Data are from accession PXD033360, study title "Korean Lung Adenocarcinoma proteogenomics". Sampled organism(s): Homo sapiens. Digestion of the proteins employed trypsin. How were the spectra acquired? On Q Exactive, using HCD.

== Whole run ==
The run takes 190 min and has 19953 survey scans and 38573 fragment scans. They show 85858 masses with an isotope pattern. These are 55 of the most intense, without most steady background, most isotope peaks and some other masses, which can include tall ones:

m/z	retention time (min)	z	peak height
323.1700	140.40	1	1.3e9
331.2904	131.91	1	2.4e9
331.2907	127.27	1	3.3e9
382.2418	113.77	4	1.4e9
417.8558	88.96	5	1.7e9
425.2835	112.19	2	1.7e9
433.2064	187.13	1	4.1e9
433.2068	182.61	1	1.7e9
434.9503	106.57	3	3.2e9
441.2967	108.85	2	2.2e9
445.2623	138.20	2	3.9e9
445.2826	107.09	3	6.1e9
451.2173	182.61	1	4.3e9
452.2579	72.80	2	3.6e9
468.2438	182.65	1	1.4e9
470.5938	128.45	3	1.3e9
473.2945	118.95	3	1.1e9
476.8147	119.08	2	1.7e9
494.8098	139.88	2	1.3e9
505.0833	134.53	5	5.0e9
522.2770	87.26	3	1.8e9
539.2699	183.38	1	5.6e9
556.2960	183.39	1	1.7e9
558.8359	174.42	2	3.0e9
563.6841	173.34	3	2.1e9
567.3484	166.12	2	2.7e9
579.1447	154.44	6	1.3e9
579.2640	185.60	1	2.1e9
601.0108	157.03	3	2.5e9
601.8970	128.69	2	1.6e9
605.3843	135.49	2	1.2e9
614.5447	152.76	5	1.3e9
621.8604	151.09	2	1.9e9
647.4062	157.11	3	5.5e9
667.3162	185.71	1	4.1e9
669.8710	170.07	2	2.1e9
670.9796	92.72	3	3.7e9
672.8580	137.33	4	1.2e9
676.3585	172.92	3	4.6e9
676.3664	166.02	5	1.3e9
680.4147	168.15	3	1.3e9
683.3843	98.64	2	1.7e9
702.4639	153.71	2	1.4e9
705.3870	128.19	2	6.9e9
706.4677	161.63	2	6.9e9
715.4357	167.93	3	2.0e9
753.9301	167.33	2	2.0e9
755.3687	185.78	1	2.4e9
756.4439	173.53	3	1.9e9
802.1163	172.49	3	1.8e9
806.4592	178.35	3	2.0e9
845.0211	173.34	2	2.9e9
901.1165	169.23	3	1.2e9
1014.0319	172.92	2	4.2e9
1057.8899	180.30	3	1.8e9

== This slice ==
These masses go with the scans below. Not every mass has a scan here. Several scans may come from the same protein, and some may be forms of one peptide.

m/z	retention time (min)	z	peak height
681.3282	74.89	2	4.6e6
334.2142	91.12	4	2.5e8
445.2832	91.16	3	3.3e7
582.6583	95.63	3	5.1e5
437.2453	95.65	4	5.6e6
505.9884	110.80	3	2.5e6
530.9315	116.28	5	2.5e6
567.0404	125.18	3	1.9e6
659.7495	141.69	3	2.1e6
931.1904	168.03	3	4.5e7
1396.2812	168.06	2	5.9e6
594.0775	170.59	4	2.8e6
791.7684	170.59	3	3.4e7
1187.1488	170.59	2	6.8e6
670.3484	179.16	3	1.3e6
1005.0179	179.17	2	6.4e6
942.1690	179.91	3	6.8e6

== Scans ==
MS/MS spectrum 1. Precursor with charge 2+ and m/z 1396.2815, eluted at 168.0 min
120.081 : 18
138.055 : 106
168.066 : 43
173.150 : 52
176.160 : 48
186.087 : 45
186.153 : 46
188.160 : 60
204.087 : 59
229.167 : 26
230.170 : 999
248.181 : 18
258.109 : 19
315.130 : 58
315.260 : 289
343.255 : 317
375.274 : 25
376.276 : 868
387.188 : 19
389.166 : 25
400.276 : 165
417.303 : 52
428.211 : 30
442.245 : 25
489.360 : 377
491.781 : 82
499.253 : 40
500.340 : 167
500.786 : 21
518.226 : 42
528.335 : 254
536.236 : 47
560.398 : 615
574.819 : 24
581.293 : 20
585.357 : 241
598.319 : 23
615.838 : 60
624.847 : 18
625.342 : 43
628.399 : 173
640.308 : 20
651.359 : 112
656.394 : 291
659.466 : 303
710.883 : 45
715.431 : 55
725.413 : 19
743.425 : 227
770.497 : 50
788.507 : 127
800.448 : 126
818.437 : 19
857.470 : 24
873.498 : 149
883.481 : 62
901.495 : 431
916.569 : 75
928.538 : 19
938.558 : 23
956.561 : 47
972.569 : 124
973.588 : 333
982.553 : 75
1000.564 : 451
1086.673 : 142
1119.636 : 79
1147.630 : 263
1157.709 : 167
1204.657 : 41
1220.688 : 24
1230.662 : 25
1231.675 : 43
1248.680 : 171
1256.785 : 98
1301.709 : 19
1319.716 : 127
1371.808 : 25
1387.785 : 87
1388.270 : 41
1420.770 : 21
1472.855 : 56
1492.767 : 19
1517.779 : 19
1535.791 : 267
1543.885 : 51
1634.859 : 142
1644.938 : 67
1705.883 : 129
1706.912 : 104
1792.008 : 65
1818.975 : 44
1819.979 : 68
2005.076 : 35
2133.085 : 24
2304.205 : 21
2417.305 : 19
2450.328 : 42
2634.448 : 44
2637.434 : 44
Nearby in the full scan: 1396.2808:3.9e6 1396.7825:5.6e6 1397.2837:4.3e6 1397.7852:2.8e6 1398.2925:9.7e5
What each peak is: y(1) +K(tmt) (376.276) | y(2) +I (489.360) | y(3) +A (560.398) | y(4) +V (659.466) | y(5) +E (788.507) | y(6) +Q (916.569) | y(7) +G (973.588) | y(8) +L (1086.673) | y(9) +A (1157.709) | y(10) +V (1256.785) | y(11) +D (1371.808) | y(12) +T (1472.855) | y(13) +A (1543.885) | y(14) +T (1644.938) | y(15) +F (1792.008) | b(1) +(tmt)-I (343.255) | b(2) +G (400.276) | b(3) +Q (528.335) | b(4) +G (585.357) | b(5) +A (656.394) | b(6) +S (743.425) | b(7) +G (800.448) | b(8) +T (901.495) | b(9) +V (1000.564) | b(10) +F (1147.630) | b(11) +T (1248.680) | b(12) +A (1319.716) | b(13) +T (1420.770) | b(14) +D (1535.791) | b(15) +V (1634.859) | b(16) +A (1705.883) | b(17) +L (1818.975) | b(20) +GQE (2133.085) | y(5)-H2O (770.497) | y(7)-NH3 (956.561) | b(6)-H2O (725.413) | b(8)-H2O (883.481) | b(9)-H2O (982.553) | b(11)-H2O (1230.662) | b(12)-H2O (1301.709) | b(14)-H2O (1517.779) | a(1) (315.260) | a(3) (500.340) | a(5) (628.399) | a(6) (715.431) | a(8) (873.498) | a(9) (972.569) | a(10) (1119.636) | a(11) (1220.688) | int(GQ) (186.087) | int(QE) (258.109) | int(GQE) (315.130) | int(ATDV) (387.188) | int(TATD) (389.166) | int(LGQE) (428.211) | imm(F) (120.081) | cleaved tag (230.170) | b(17) iso1 (1819.979)
Best hit: (tmt)-IGQGASGTVFTATDVALGQEVAIK(tmt) [99%]
Protein: Serine/threonine-protein kinase PAK 2 (PAK2, Q13177)

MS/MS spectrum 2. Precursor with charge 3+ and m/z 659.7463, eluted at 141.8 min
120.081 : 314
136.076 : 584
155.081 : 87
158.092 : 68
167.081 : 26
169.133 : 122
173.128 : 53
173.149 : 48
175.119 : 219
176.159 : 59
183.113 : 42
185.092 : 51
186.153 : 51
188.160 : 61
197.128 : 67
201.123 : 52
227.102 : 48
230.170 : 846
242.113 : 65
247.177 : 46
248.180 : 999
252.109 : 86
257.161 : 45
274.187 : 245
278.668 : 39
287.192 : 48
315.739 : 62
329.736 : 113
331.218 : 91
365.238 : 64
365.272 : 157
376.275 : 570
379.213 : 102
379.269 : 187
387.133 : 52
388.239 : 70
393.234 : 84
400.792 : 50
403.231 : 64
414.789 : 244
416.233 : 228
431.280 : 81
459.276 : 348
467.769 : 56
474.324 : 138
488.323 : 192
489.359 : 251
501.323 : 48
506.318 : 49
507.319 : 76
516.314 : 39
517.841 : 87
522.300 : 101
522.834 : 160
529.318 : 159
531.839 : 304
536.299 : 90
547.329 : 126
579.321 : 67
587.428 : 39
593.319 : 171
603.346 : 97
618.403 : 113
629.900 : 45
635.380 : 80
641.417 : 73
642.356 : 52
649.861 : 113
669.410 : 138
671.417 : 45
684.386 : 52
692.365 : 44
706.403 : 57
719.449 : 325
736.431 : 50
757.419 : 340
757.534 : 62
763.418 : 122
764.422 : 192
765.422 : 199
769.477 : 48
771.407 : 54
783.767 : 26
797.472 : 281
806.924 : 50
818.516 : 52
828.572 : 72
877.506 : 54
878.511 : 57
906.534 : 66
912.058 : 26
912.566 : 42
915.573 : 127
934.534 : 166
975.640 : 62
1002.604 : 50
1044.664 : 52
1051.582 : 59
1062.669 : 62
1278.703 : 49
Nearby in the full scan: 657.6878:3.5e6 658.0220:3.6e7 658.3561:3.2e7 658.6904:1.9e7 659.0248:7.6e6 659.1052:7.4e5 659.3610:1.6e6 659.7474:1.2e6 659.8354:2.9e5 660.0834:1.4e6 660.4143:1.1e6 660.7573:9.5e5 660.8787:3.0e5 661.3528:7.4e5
What each peak is: y(1) +K(tmt) (376.275) | y(2) +L (489.359) | y(3) +E (618.403) | y(4) +T (719.449) | y(5) +V (818.516) | y(6) +P (915.573) | y(7) +S (1002.604) | b(1) +(tmt)-K(tmt) (587.428) | b(2)(2+) +A (329.736) | b(3) +V (757.534) | b(3)(2+) (379.269) | b(4) +A (828.572) | b(4)(2+) (414.789) | b(5) +F (975.640) | b(5)(2+) (488.323) | b(6) +S (1062.669) | b(6)(2+) (531.839) | b(8)(2+) +PV (629.900) | b(6)-H2O (1044.664) | b(6)-H2O(2+) (522.834) | b(9)-H2O(2+) (671.417) | b(10)-NH3(2+) (736.431) | imm(F) (120.081) | cleaved tag (230.170)
Best hit: (tmt)-K(tmt)AVAFSPVTELK(tmt) [90%]
Protein: ATP-dependent 6-phosphofructokinase, liver type (PFKL, P17858)

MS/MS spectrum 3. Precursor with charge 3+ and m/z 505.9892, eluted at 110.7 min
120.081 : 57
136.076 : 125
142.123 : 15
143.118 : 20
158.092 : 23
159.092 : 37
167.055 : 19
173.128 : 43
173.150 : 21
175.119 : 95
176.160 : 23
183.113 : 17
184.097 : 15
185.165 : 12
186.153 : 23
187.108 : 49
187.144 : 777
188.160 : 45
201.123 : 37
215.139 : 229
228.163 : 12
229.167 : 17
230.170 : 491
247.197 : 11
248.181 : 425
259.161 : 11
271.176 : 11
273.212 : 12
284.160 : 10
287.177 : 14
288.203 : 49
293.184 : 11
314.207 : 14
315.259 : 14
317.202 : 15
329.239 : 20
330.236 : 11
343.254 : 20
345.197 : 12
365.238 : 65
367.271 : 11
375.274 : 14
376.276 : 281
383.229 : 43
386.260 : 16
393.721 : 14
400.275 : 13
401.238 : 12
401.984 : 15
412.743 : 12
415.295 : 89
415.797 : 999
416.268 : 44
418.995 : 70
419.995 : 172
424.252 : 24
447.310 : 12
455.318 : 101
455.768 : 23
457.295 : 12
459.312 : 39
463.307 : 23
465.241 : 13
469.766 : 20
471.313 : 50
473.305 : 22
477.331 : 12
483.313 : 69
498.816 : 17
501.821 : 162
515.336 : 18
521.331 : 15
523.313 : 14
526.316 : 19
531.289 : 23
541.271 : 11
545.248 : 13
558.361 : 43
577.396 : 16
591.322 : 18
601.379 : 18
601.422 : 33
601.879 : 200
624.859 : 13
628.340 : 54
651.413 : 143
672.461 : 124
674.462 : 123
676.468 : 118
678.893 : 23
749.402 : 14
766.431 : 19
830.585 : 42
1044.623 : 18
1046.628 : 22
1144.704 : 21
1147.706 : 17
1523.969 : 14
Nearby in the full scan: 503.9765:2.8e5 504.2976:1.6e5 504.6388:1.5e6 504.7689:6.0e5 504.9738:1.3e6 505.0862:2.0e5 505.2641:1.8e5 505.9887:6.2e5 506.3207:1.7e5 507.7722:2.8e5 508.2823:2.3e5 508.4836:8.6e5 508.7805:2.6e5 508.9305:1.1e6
What each peak is: y(1) +K(tmt) (376.276) | y(2)(2+) +K(tmt) (367.271) | y(3) +P (830.585) | y(3)(2+) (415.797) | y(5)(2+) +GD (501.821) | y(6)(2+) +I (558.361) | y(7)(2+) +S (601.879) | y(8)(2+) +V (651.413) | b(2) +TI (215.139) | b(3) +V (314.207) | b(4) +S (401.238) | b(4)-H2O (383.229) | a(2) (187.144) | int(SI-CO) (173.128) | int(SI-H2O) (183.113) | int(VS) (187.108) | int(SI) (201.123) | int(PK(tmt)) (455.318) | cleaved tag (230.170)
Best hit: TIVSIGDPK(tmt)K(tmt) [99%]
Protein: Serine/threonine-protein kinase PAK 2 (PAK2, Q13177)

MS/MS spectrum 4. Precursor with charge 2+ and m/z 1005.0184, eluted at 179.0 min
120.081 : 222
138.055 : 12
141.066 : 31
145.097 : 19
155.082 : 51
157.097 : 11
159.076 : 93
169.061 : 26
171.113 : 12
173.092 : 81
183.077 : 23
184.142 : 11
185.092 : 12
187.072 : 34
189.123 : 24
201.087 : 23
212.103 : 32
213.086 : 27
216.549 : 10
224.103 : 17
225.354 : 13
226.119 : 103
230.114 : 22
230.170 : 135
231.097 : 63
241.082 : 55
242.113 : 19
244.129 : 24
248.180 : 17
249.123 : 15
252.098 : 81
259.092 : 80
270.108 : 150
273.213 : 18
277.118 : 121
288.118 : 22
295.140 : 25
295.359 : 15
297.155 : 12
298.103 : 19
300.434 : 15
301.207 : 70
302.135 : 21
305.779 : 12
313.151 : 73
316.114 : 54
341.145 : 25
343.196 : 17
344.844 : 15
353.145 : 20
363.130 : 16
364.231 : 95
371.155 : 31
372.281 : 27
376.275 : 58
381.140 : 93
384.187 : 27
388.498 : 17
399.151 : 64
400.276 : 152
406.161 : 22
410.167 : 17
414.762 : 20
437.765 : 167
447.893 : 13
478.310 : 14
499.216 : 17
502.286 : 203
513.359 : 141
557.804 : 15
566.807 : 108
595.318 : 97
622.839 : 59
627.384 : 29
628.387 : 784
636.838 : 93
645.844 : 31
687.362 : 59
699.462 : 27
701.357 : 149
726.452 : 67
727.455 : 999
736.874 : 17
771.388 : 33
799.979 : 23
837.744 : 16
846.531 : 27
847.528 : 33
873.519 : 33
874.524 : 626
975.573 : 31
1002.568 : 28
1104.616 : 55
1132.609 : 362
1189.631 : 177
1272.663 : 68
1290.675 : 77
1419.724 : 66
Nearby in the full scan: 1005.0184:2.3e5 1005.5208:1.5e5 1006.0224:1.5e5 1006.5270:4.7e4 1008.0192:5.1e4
What each peak is: y(2) +AV (189.123) | b(1) +(tmt)-A (301.207) | b(2) +V (400.276) | b(3) +L (513.359) | b(4) +D (628.387) | b(5) +V (727.455) | b(6) +F (874.524) | b(8) +EE (1132.609) | b(9) +G (1189.631) | b(10) +T (1290.675) | b(11) +E (1419.724) | y(2)-H2O (171.113) | y(4)-H2O (343.196) | b(10)-H2O (1272.663) | a(1) (273.213) | a(2) (372.281) | a(5) (699.462) | a(6) (846.531) | a(8) (1104.616) | int(GT-H2O) (141.066) | int(AT-CO) (145.097) | int(AT-H2O) (155.082) | int(GT) (159.076) | int(EG-H2O) (169.061) | int(AT) (173.092) | int(EA-H2O) (183.077) | int(EG) (187.072) | int(EA) (201.087) | int(ASA-H2O) (212.103) | int(TE-H2O) (213.086) | int(AAT-H2O) (226.119) | int(ASA) (230.114) | int(TE) (231.097) | int(EE-H2O) (241.082) | int(AAT) (244.129) | int(FE-CO) (249.123) | int(EE) (259.092) | int(EGT-H2O) (270.108) | int(FE) (277.118) | int(EGT) (288.118) | int(EEG-H2O) (298.103) | int(TEA) (302.135) | int(EEG) (316.114) | int(FEE) (406.161) | imm(F) (120.081) | cleaved tag (230.170)
Best hit: (tmt)-AVLDVFEEGTEASAATAV [99%]
Protein: Alpha-1-antichymotrypsin (SERPINA3, P01011)

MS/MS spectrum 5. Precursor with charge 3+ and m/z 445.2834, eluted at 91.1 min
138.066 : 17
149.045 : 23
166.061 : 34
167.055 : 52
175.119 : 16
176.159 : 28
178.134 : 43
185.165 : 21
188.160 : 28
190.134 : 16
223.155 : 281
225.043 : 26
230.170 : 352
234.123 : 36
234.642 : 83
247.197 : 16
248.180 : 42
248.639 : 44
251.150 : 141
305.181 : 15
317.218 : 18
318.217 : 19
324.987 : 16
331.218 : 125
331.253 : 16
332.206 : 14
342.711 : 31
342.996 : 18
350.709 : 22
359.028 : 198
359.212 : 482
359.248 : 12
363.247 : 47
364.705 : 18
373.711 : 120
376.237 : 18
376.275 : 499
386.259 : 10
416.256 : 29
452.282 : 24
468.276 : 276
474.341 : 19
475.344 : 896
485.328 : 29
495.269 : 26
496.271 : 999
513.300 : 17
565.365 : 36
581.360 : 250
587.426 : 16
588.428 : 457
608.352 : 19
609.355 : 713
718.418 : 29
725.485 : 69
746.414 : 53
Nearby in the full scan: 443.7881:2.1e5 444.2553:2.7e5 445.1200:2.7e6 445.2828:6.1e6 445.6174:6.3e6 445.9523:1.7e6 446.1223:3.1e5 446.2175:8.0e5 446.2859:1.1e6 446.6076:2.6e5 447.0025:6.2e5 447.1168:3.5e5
What each peak is: y(1) +K(tmt) (376.275) | y(2) +V (475.344) | y(3) +I (588.428) | y(4) +H (725.485) | y(4)(2+) (363.247) | b(1) +(tmt)-E (359.212) | b(2) +H (496.271) | b(2)(2+) (248.639) | b(3) +L (609.355) | b(3)(2+) (305.181) | b(4) +H (746.414) | b(4)(2+) (373.711) | y(1)-NH3 (359.248) | b(4)-H2O(2+) (364.705) | a(1) (331.218) | a(2) (468.276) | a(3) (581.360) | a(4) (718.418) | int(HL-CO) (223.155) | int(HL) (251.150) | cleaved tag (230.170)
Best hit: (tmt)-EHLHIVK(tmt) [99%]
Protein: Protein ERGIC-53 (LMAN1, P49257)

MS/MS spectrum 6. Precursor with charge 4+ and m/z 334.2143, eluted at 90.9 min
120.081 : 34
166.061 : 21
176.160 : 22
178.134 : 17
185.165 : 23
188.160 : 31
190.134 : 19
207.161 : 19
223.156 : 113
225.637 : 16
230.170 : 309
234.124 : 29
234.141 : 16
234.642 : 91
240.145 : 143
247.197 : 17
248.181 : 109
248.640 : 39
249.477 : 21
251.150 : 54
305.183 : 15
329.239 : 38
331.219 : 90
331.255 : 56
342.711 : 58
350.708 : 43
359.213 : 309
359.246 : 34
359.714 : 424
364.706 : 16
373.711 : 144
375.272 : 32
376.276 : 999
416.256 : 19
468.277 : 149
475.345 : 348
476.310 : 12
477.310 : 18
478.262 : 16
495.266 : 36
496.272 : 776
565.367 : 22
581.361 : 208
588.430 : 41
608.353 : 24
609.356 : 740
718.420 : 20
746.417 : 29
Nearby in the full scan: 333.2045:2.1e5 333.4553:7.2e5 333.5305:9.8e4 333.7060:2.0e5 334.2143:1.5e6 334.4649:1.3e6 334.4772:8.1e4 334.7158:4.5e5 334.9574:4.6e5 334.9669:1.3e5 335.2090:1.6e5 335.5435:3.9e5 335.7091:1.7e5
The same neutral mass as scan 5, at another charge and at about the same time. Recurring here: that scan's b(2)(2+), b(3), b(3)(2+), b(4), b(4)(2+), y(1), y(2) and y(3).
What each peak is: y(1) +K(tmt) (376.276) | y(2) +V (475.345) | y(3) +I (588.430) | b(1) +(tmt)-E (359.213) | b(2) +H (496.272) | b(2)(2+) (248.640) | b(3) +L (609.356) | b(3)(2+) (305.183) | b(4) +H (746.417) | b(4)(2+) (373.711) | b(4)(3+) (249.477) | y(1)-NH3 (359.246) | b(2)-H2O (478.262) | b(4)-H2O(2+) (364.706) | a(1) (331.219) | a(2) (468.277) | a(3) (581.361) | a(4) (718.420) | int(HL-CO) (223.156) | int(HL) (251.150) | cleaved tag (230.170)
Best hit: (tmt)-EHLHIVK(tmt) [99%]
Protein: Protein ERGIC-53 (LMAN1, P49257)

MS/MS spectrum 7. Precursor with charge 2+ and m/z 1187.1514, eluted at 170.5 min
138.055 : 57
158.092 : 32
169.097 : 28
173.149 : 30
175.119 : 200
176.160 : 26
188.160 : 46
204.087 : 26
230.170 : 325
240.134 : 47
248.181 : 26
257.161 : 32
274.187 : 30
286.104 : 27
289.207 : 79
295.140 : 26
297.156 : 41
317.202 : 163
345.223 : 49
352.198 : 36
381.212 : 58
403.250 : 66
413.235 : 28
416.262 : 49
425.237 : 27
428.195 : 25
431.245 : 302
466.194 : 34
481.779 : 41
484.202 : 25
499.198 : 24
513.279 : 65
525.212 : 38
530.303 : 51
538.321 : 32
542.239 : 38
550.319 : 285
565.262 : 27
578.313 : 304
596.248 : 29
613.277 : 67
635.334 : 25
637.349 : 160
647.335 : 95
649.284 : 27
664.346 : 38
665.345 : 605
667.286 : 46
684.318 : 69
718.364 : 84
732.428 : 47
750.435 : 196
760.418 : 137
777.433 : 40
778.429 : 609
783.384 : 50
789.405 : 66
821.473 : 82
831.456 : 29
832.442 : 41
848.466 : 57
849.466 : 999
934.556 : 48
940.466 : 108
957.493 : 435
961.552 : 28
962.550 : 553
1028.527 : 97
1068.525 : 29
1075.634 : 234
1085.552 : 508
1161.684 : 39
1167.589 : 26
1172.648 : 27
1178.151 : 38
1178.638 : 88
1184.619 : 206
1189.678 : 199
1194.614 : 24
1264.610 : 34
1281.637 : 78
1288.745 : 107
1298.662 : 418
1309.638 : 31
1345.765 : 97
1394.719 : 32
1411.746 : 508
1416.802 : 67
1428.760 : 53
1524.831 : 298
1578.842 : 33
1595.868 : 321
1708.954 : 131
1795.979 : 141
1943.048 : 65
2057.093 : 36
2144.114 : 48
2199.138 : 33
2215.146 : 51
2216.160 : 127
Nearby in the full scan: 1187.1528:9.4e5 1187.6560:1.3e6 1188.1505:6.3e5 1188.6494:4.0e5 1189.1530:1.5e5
What each peak is: y(1) +R (175.119) | y(2) +V (274.187) | y(3) +A (345.223) | y(4) +A (416.262) | y(5) +N (530.303) | y(7) +GM (718.364) | y(8) +A (789.405) | y(10) +PA (957.493) | y(11) +A (1028.527) | y(12) +G (1085.552) | y(13) +V (1184.619) | y(14) +N (1298.662) | y(15) +L (1411.746) | y(16) +I (1524.831) | y(17) +A (1595.868) | y(18) +L (1708.954) | y(19) +S (1795.979) | y(20) +F (1943.048) | y(21) +N (2057.093) | b(1) +(tmt)-S (317.202) | b(2) +N (431.245) | b(3) +F (578.313) | b(4) +S (665.345) | b(5) +L (778.429) | b(6) +A (849.466) | b(7) +I (962.550) | b(8) +L (1075.634) | b(9) +N (1189.678) | b(10) +V (1288.745) | b(11) +G (1345.765) | b(12) +A (1416.802) | y(1)-NH3 (158.092) | y(2)-NH3 (257.161) | y(5)-NH3 (513.279) | y(10)-NH3 (940.466) | y(12)-NH3 (1068.525) | y(13)-NH3 (1167.589) | y(14)-NH3 (1281.637) | y(15)-NH3 (1394.719) | y(17)-NH3 (1578.842) | b(2)-H2O (413.235) | b(4)-H2O (647.335) | b(5)-H2O (760.418) | b(6)-H2O (831.456) | b(6)-NH3 (832.442) | b(9)-NH3 (1172.648) | a(1) (289.207) | a(2) (403.250) | a(3) (550.319) | a(4) (637.349) | a(5) (750.435) | a(6) (821.473) | a(7) (934.556) | a(9) (1161.684) | precursor-H2O(2+) (1178.151) | precursor-NH3(2+) (1178.638) | int(AP) (169.097) | int(APA) (240.134) | int(GAPA) (297.156) | int(PAAGM) (428.195) | int(PAAGMN) (542.239) | cleaved tag (230.170)
Best hit: (tmt)-SNFSLAILNVGAPAAGMNAAVR [99%]
Protein: ATP-dependent 6-phosphofructokinase, liver type (PFKL, P17858)

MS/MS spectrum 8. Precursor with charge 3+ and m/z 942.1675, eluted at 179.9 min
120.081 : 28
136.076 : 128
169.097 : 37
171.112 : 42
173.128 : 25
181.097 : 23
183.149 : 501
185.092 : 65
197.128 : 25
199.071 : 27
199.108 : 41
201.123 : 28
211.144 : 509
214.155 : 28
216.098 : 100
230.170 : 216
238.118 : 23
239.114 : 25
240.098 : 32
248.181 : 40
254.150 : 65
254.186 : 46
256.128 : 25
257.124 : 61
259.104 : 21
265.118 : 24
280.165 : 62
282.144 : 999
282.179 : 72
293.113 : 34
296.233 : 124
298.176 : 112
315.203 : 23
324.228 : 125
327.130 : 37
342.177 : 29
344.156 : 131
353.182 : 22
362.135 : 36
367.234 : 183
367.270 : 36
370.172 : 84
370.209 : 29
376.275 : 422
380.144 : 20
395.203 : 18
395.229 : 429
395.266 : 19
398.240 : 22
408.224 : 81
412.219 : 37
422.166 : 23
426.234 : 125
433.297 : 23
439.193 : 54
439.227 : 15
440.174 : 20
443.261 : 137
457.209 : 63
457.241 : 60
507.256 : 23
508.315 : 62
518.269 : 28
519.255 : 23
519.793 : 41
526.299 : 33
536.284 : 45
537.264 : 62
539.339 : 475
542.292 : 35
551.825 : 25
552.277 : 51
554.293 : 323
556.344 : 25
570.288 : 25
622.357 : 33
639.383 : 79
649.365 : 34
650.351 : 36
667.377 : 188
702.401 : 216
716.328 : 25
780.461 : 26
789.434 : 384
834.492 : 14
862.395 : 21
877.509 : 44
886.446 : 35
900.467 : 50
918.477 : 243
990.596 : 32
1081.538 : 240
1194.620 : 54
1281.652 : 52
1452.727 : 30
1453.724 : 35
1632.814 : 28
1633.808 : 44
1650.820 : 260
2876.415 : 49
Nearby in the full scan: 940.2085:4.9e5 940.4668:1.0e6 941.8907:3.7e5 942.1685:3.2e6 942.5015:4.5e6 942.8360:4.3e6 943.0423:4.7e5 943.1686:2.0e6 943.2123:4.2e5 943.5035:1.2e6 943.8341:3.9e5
What each peak is: y(1) +K(tmt) (376.275) | y(2) +Y (539.339) | y(3) +Y (702.401) | y(4) +S (789.434) | y(5) +E (918.477) | y(6) +Y (1081.538) | y(7) +L (1194.620) | y(8) +S (1281.652) | y(10) +GN (1452.727) | y(12) +PT (1650.820) | b(2) +(ac)-AA (185.092) | b(3) +P (282.144) | b(4) +L (395.229) | b(5) +I (508.315) | y(5)-H2O (900.467) | y(12)-H2O (1632.814) | a(3) (254.150) | a(4) (367.234) | int(AP) (169.097) | int(PT-CO) (171.112) | int(LS-CO) (173.128) | int(PT-H2O) (181.097) | int(PL-CO) (183.149) | int(PT) (199.108) | int(LS) (201.123) | int(PL) (211.144) | int(SQ) (216.098) | int(PTG-H2O) (238.118) | int(PTG) (256.128) | int(QQ) (257.124) | int(GNS) (259.104) | int(YE-CO) (265.118) | int(PLS-H2O) (280.165) | int(APL) (282.179) | int(YE) (293.113) | int(PLS) (298.176) | int(PLI) (324.228) | int(SQQ) (344.156) | int(YES-H2O) (362.135) | int(PTGN) (370.172) | int(QQI) (370.209) | int(YES) (380.144) | int(APLI) (395.266) | int(PLSQ) (426.234) | int(LSQQ) (457.241) | int(PLSQQ) (554.293) | int(PTGNSL) (570.288) | int(PLSQQI) (667.377) | imm(Y) (136.076) | cleaved tag (230.170) | y(10) iso1 (1453.724) | y(12)-H2O iso1 (1633.808)
Best hit: (ac)-AAPLIPLSQQIPTGNSLYESYYK(tmt) [99%]
Protein: Epidermal growth factor receptor substrate 15-like 1 (EPS15L1, Q9UBC2)

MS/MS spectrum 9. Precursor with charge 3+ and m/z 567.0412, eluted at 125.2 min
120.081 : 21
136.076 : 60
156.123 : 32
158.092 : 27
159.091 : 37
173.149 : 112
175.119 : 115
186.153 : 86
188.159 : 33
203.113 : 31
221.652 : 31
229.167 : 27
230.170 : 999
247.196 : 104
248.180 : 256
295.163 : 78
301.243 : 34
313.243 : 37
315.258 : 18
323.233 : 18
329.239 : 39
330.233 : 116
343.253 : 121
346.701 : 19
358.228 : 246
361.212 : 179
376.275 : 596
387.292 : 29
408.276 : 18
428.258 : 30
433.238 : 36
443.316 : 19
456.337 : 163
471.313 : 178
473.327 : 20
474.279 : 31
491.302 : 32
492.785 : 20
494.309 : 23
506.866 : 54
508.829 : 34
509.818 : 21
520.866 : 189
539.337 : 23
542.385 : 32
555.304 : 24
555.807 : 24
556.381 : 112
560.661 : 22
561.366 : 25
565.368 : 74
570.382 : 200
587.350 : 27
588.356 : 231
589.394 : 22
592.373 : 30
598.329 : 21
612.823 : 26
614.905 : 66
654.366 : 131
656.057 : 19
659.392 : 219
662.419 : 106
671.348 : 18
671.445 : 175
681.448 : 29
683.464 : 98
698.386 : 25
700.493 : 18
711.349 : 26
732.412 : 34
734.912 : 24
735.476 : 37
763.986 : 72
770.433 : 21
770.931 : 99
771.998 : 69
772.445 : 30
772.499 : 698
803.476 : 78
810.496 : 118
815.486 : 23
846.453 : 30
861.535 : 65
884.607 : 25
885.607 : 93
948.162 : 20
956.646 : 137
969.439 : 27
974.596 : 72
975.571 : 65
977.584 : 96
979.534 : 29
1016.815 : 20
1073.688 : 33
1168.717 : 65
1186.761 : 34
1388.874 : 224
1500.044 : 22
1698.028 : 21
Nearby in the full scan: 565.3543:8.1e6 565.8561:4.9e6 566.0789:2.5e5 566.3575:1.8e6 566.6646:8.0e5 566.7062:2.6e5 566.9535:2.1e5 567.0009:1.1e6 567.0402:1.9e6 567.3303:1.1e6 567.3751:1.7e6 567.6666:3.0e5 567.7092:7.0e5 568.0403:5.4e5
What each peak is: y(1) +K(tmt) (376.275) | y(2) +D (491.302) | y(3) +P (588.356) | y(4) +A (659.392) | y(5)(2+) +K(tmt) (508.829) | y(6)(2+) +L (565.368) | y(7)(2+) +V (614.905) | y(8)(2+) +L (671.445) | b(1) +(tmt)-Q (358.228) | b(2) +L (471.313) | b(3) +V (570.382) | b(4) +L (683.464) | b(5)(2+) +K(tmt) (520.866) | b(6)(2+) +A (556.381) | b(8)(2+) +PD (662.419) | y(2)-NH3 (474.279) | a(1) (330.233) | a(2) (443.316) | a(3) (542.385) | precursor-NH3(3+) (561.366) | cleaved tag (230.170)
Best hit: (tmt)-QLVLK(tmt)APDK(tmt) [99%]
Protein: Alpha-1-antichymotrypsin (SERPINA3, P01011)

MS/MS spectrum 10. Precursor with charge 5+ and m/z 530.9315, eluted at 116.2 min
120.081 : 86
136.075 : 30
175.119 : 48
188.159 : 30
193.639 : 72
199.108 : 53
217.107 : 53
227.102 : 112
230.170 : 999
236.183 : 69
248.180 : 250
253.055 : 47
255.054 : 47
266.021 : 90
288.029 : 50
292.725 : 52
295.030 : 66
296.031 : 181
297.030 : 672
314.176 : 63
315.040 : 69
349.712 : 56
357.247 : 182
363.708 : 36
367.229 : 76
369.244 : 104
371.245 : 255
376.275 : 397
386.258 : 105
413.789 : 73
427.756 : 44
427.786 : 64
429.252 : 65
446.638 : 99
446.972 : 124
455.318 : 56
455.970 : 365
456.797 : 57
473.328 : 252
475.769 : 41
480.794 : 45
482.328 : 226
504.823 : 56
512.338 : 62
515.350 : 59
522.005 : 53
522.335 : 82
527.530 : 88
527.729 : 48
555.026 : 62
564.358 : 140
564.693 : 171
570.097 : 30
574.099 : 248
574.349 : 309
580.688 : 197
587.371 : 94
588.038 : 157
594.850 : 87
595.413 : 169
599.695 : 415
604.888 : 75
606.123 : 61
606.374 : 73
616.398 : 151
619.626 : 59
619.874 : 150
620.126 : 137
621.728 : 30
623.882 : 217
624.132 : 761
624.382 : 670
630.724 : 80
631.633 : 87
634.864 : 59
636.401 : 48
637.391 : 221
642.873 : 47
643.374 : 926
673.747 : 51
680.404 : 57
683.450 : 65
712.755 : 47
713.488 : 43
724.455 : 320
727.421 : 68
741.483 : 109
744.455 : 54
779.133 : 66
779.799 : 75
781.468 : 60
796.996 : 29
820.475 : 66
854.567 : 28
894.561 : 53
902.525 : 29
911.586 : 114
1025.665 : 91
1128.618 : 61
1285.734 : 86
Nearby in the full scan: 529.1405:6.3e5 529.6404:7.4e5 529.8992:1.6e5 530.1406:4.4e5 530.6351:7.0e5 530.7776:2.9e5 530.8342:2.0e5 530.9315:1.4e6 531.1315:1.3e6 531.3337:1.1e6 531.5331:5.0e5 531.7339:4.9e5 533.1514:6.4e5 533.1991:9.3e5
What each peak is: y(1) +K(tmt) (376.275) | y(6)(2+) (480.794) | y(8)(2+) +EV (594.850) | y(9) +P (1285.734) | y(9)(2+) (643.374) | y(9)(3+) (429.252) | y(11)(3+) +PK(tmt) (580.688) | y(12)(3+) +G (599.695) | y(13)(3+) +L (637.391) | y(14)(3+) +E (680.404) | b(1)(2+) +(tmt)-R (193.639) | b(4) +LLE (741.483) | b(4)(2+) (371.245) | b(5) +L (854.567) | b(5)(2+) (427.786) | b(6) +G (911.586) | b(7)(2+) +P (504.823) | b(8)(2+) +K(tmt) (683.450) | b(8)(3+) (455.970) | b(11)(3+) +PEV (564.358) | b(12)(3+) +A (588.038) | b(13)(3+) +Q (630.724) | y(2)-NH3 (515.350) | y(3)-NH3 (616.398) | y(4)-NH3 (744.455) | y(9)-NH3(2+) (634.864) | b(2)-NH3 (482.328) | b(3)-NH3 (595.413) | b(4)-NH3 (724.455) | b(6)-NH3 (894.561) | a(4) (713.488) | precursor-NH3(5+) (527.530) | int(GPK(tmt)) (512.338) | cleaved tag (230.170) | precursor-NH3(5+) iso1 (527.729) | b(11)(3+) iso1 (564.693)
Best hit: (tmt)-RLLELGPK(tmt)PEVAQQTRK(tmt) [99%]
Protein: Coatomer subunit alpha (COPA, P53621)

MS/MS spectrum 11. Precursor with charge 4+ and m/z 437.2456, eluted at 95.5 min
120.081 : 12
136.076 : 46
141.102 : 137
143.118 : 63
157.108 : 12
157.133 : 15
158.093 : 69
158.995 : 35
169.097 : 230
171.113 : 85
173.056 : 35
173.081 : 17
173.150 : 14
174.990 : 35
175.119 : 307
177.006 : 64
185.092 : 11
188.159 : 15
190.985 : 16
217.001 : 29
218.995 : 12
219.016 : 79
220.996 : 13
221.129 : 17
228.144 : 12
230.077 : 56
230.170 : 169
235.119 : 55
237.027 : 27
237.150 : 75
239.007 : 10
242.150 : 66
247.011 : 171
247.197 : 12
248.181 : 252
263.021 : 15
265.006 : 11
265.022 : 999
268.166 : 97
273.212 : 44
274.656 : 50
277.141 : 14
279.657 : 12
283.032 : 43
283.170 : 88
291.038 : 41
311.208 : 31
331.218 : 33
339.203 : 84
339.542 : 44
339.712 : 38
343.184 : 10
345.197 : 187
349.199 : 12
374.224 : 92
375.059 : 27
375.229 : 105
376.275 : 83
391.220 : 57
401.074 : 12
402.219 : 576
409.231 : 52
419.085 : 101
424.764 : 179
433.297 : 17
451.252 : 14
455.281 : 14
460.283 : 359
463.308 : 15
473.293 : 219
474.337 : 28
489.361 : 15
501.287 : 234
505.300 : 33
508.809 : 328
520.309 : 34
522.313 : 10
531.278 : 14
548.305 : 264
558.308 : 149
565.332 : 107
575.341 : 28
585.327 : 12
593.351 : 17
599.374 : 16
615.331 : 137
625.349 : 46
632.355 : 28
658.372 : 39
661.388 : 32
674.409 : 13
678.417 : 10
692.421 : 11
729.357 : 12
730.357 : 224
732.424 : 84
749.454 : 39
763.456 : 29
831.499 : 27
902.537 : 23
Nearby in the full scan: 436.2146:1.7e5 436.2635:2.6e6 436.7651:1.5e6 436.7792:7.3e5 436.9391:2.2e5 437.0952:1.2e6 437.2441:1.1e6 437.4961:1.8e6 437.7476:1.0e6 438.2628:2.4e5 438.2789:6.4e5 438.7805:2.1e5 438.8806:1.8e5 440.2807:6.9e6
What each peak is: y(1) +R (175.119) | y(2) +R (331.218) | y(4) +PH (565.332) | y(4)(2+) (283.170) | y(5) +L (678.417) | y(5)(2+) (339.712) | y(6) +A (749.454) | y(6)(2+) (375.229) | y(7)(2+) +V (424.764) | y(8)(2+) +A (460.283) | y(9)(2+) +P (508.809) | y(9)(3+) (339.542) | b(1) +(tmt)-D (345.197) | b(2) +G (402.219) | b(3) +V (501.287) | b(4) +G (558.308) | b(5) +G (615.331) | b(6) +D (730.357) | y(1)-H2O (157.108) | y(1)-NH3 (158.093) | y(3)-NH3 (451.252) | y(4)-NH3 (548.305) | y(4)-NH3(2+) (274.656) | y(5)-NH3 (661.388) | y(6)-NH3 (732.424) | y(7)-NH3 (831.499) | y(8)-NH3 (902.537) | a(2) (374.224) | a(3) (473.293) | int(PA-CO) (141.102) | int(AV-CO) (143.118) | int(PA) (169.097) | int(AV) (171.113) | int(GD) (173.056) | int(GGD) (230.077) | int(PH) (235.119) | int(AVA) (242.150) | int(PAV) (268.166) | int(PAVA) (339.203) | int(PHR) (391.220) | cleaved tag (230.170)
Best hit: (tmt)-DGVGGDPAVALPHRR [99%]
Protein: Protein ERGIC-53 (LMAN1, P49257)

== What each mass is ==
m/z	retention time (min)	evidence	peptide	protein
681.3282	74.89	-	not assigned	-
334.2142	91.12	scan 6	(tmt)-EHLHIVK(tmt)	LMAN1
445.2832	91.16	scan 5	(tmt)-EHLHIVK(tmt)	LMAN1
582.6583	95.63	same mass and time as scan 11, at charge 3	(tmt)-DGVGGDPAVALPHRR	LMAN1
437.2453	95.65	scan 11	(tmt)-DGVGGDPAVALPHRR	LMAN1
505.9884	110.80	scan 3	TIVSIGDPK(tmt)K(tmt)	PAK2
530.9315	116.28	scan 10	(tmt)-RLLELGPK(tmt)PEVAQQTRK(tmt)	COPA
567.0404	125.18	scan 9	(tmt)-QLVLK(tmt)APDK(tmt)	SERPINA3
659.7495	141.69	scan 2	(tmt)-K(tmt)AVAFSPVTELK(tmt)	PFKL
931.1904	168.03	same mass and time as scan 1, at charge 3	(tmt)-IGQGASGTVFTATDVALGQEVAIK(tmt)	PAK2
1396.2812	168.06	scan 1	(tmt)-IGQGASGTVFTATDVALGQEVAIK(tmt)	PAK2
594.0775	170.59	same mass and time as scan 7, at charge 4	(tmt)-SNFSLAILNVGAPAAGMNAAVR	PFKL
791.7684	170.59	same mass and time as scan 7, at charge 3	(tmt)-SNFSLAILNVGAPAAGMNAAVR	PFKL
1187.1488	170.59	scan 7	(tmt)-SNFSLAILNVGAPAAGMNAAVR	PFKL
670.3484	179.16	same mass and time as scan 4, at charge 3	(tmt)-AVLDVFEEGTEASAATAV	SERPINA3
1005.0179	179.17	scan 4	(tmt)-AVLDVFEEGTEASAATAV	SERPINA3
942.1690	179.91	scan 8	(ac)-AAPLIPLSQQIPTGNSLYESYYK(tmt)	EPS15L1

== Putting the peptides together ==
- Scans 1 and 3: 2 peptides of Serine/threonine-protein kinase PAK 2 (PAK2, Q13177). These scans cover residues 238-247 and 255-278 of its 524 residues.
- Scans 2 and 7: 2 peptides of ATP-dependent 6-phosphofructokinase, liver type (PFKL, P17858). These scans cover residues 398-419 and 715-726 of its 780 residues.
- Scans 4 and 9: 2 peptides of Alpha-1-antichymotrypsin (SERPINA3, P01011). These scans cover residues 63-71 and 361-378 of its 423 residues.
- Scans 5, 6 and 11: 2 peptides of Protein ERGIC-53 (LMAN1, P49257). These scans cover residues 31-45 and 441-447 of its 510 residues.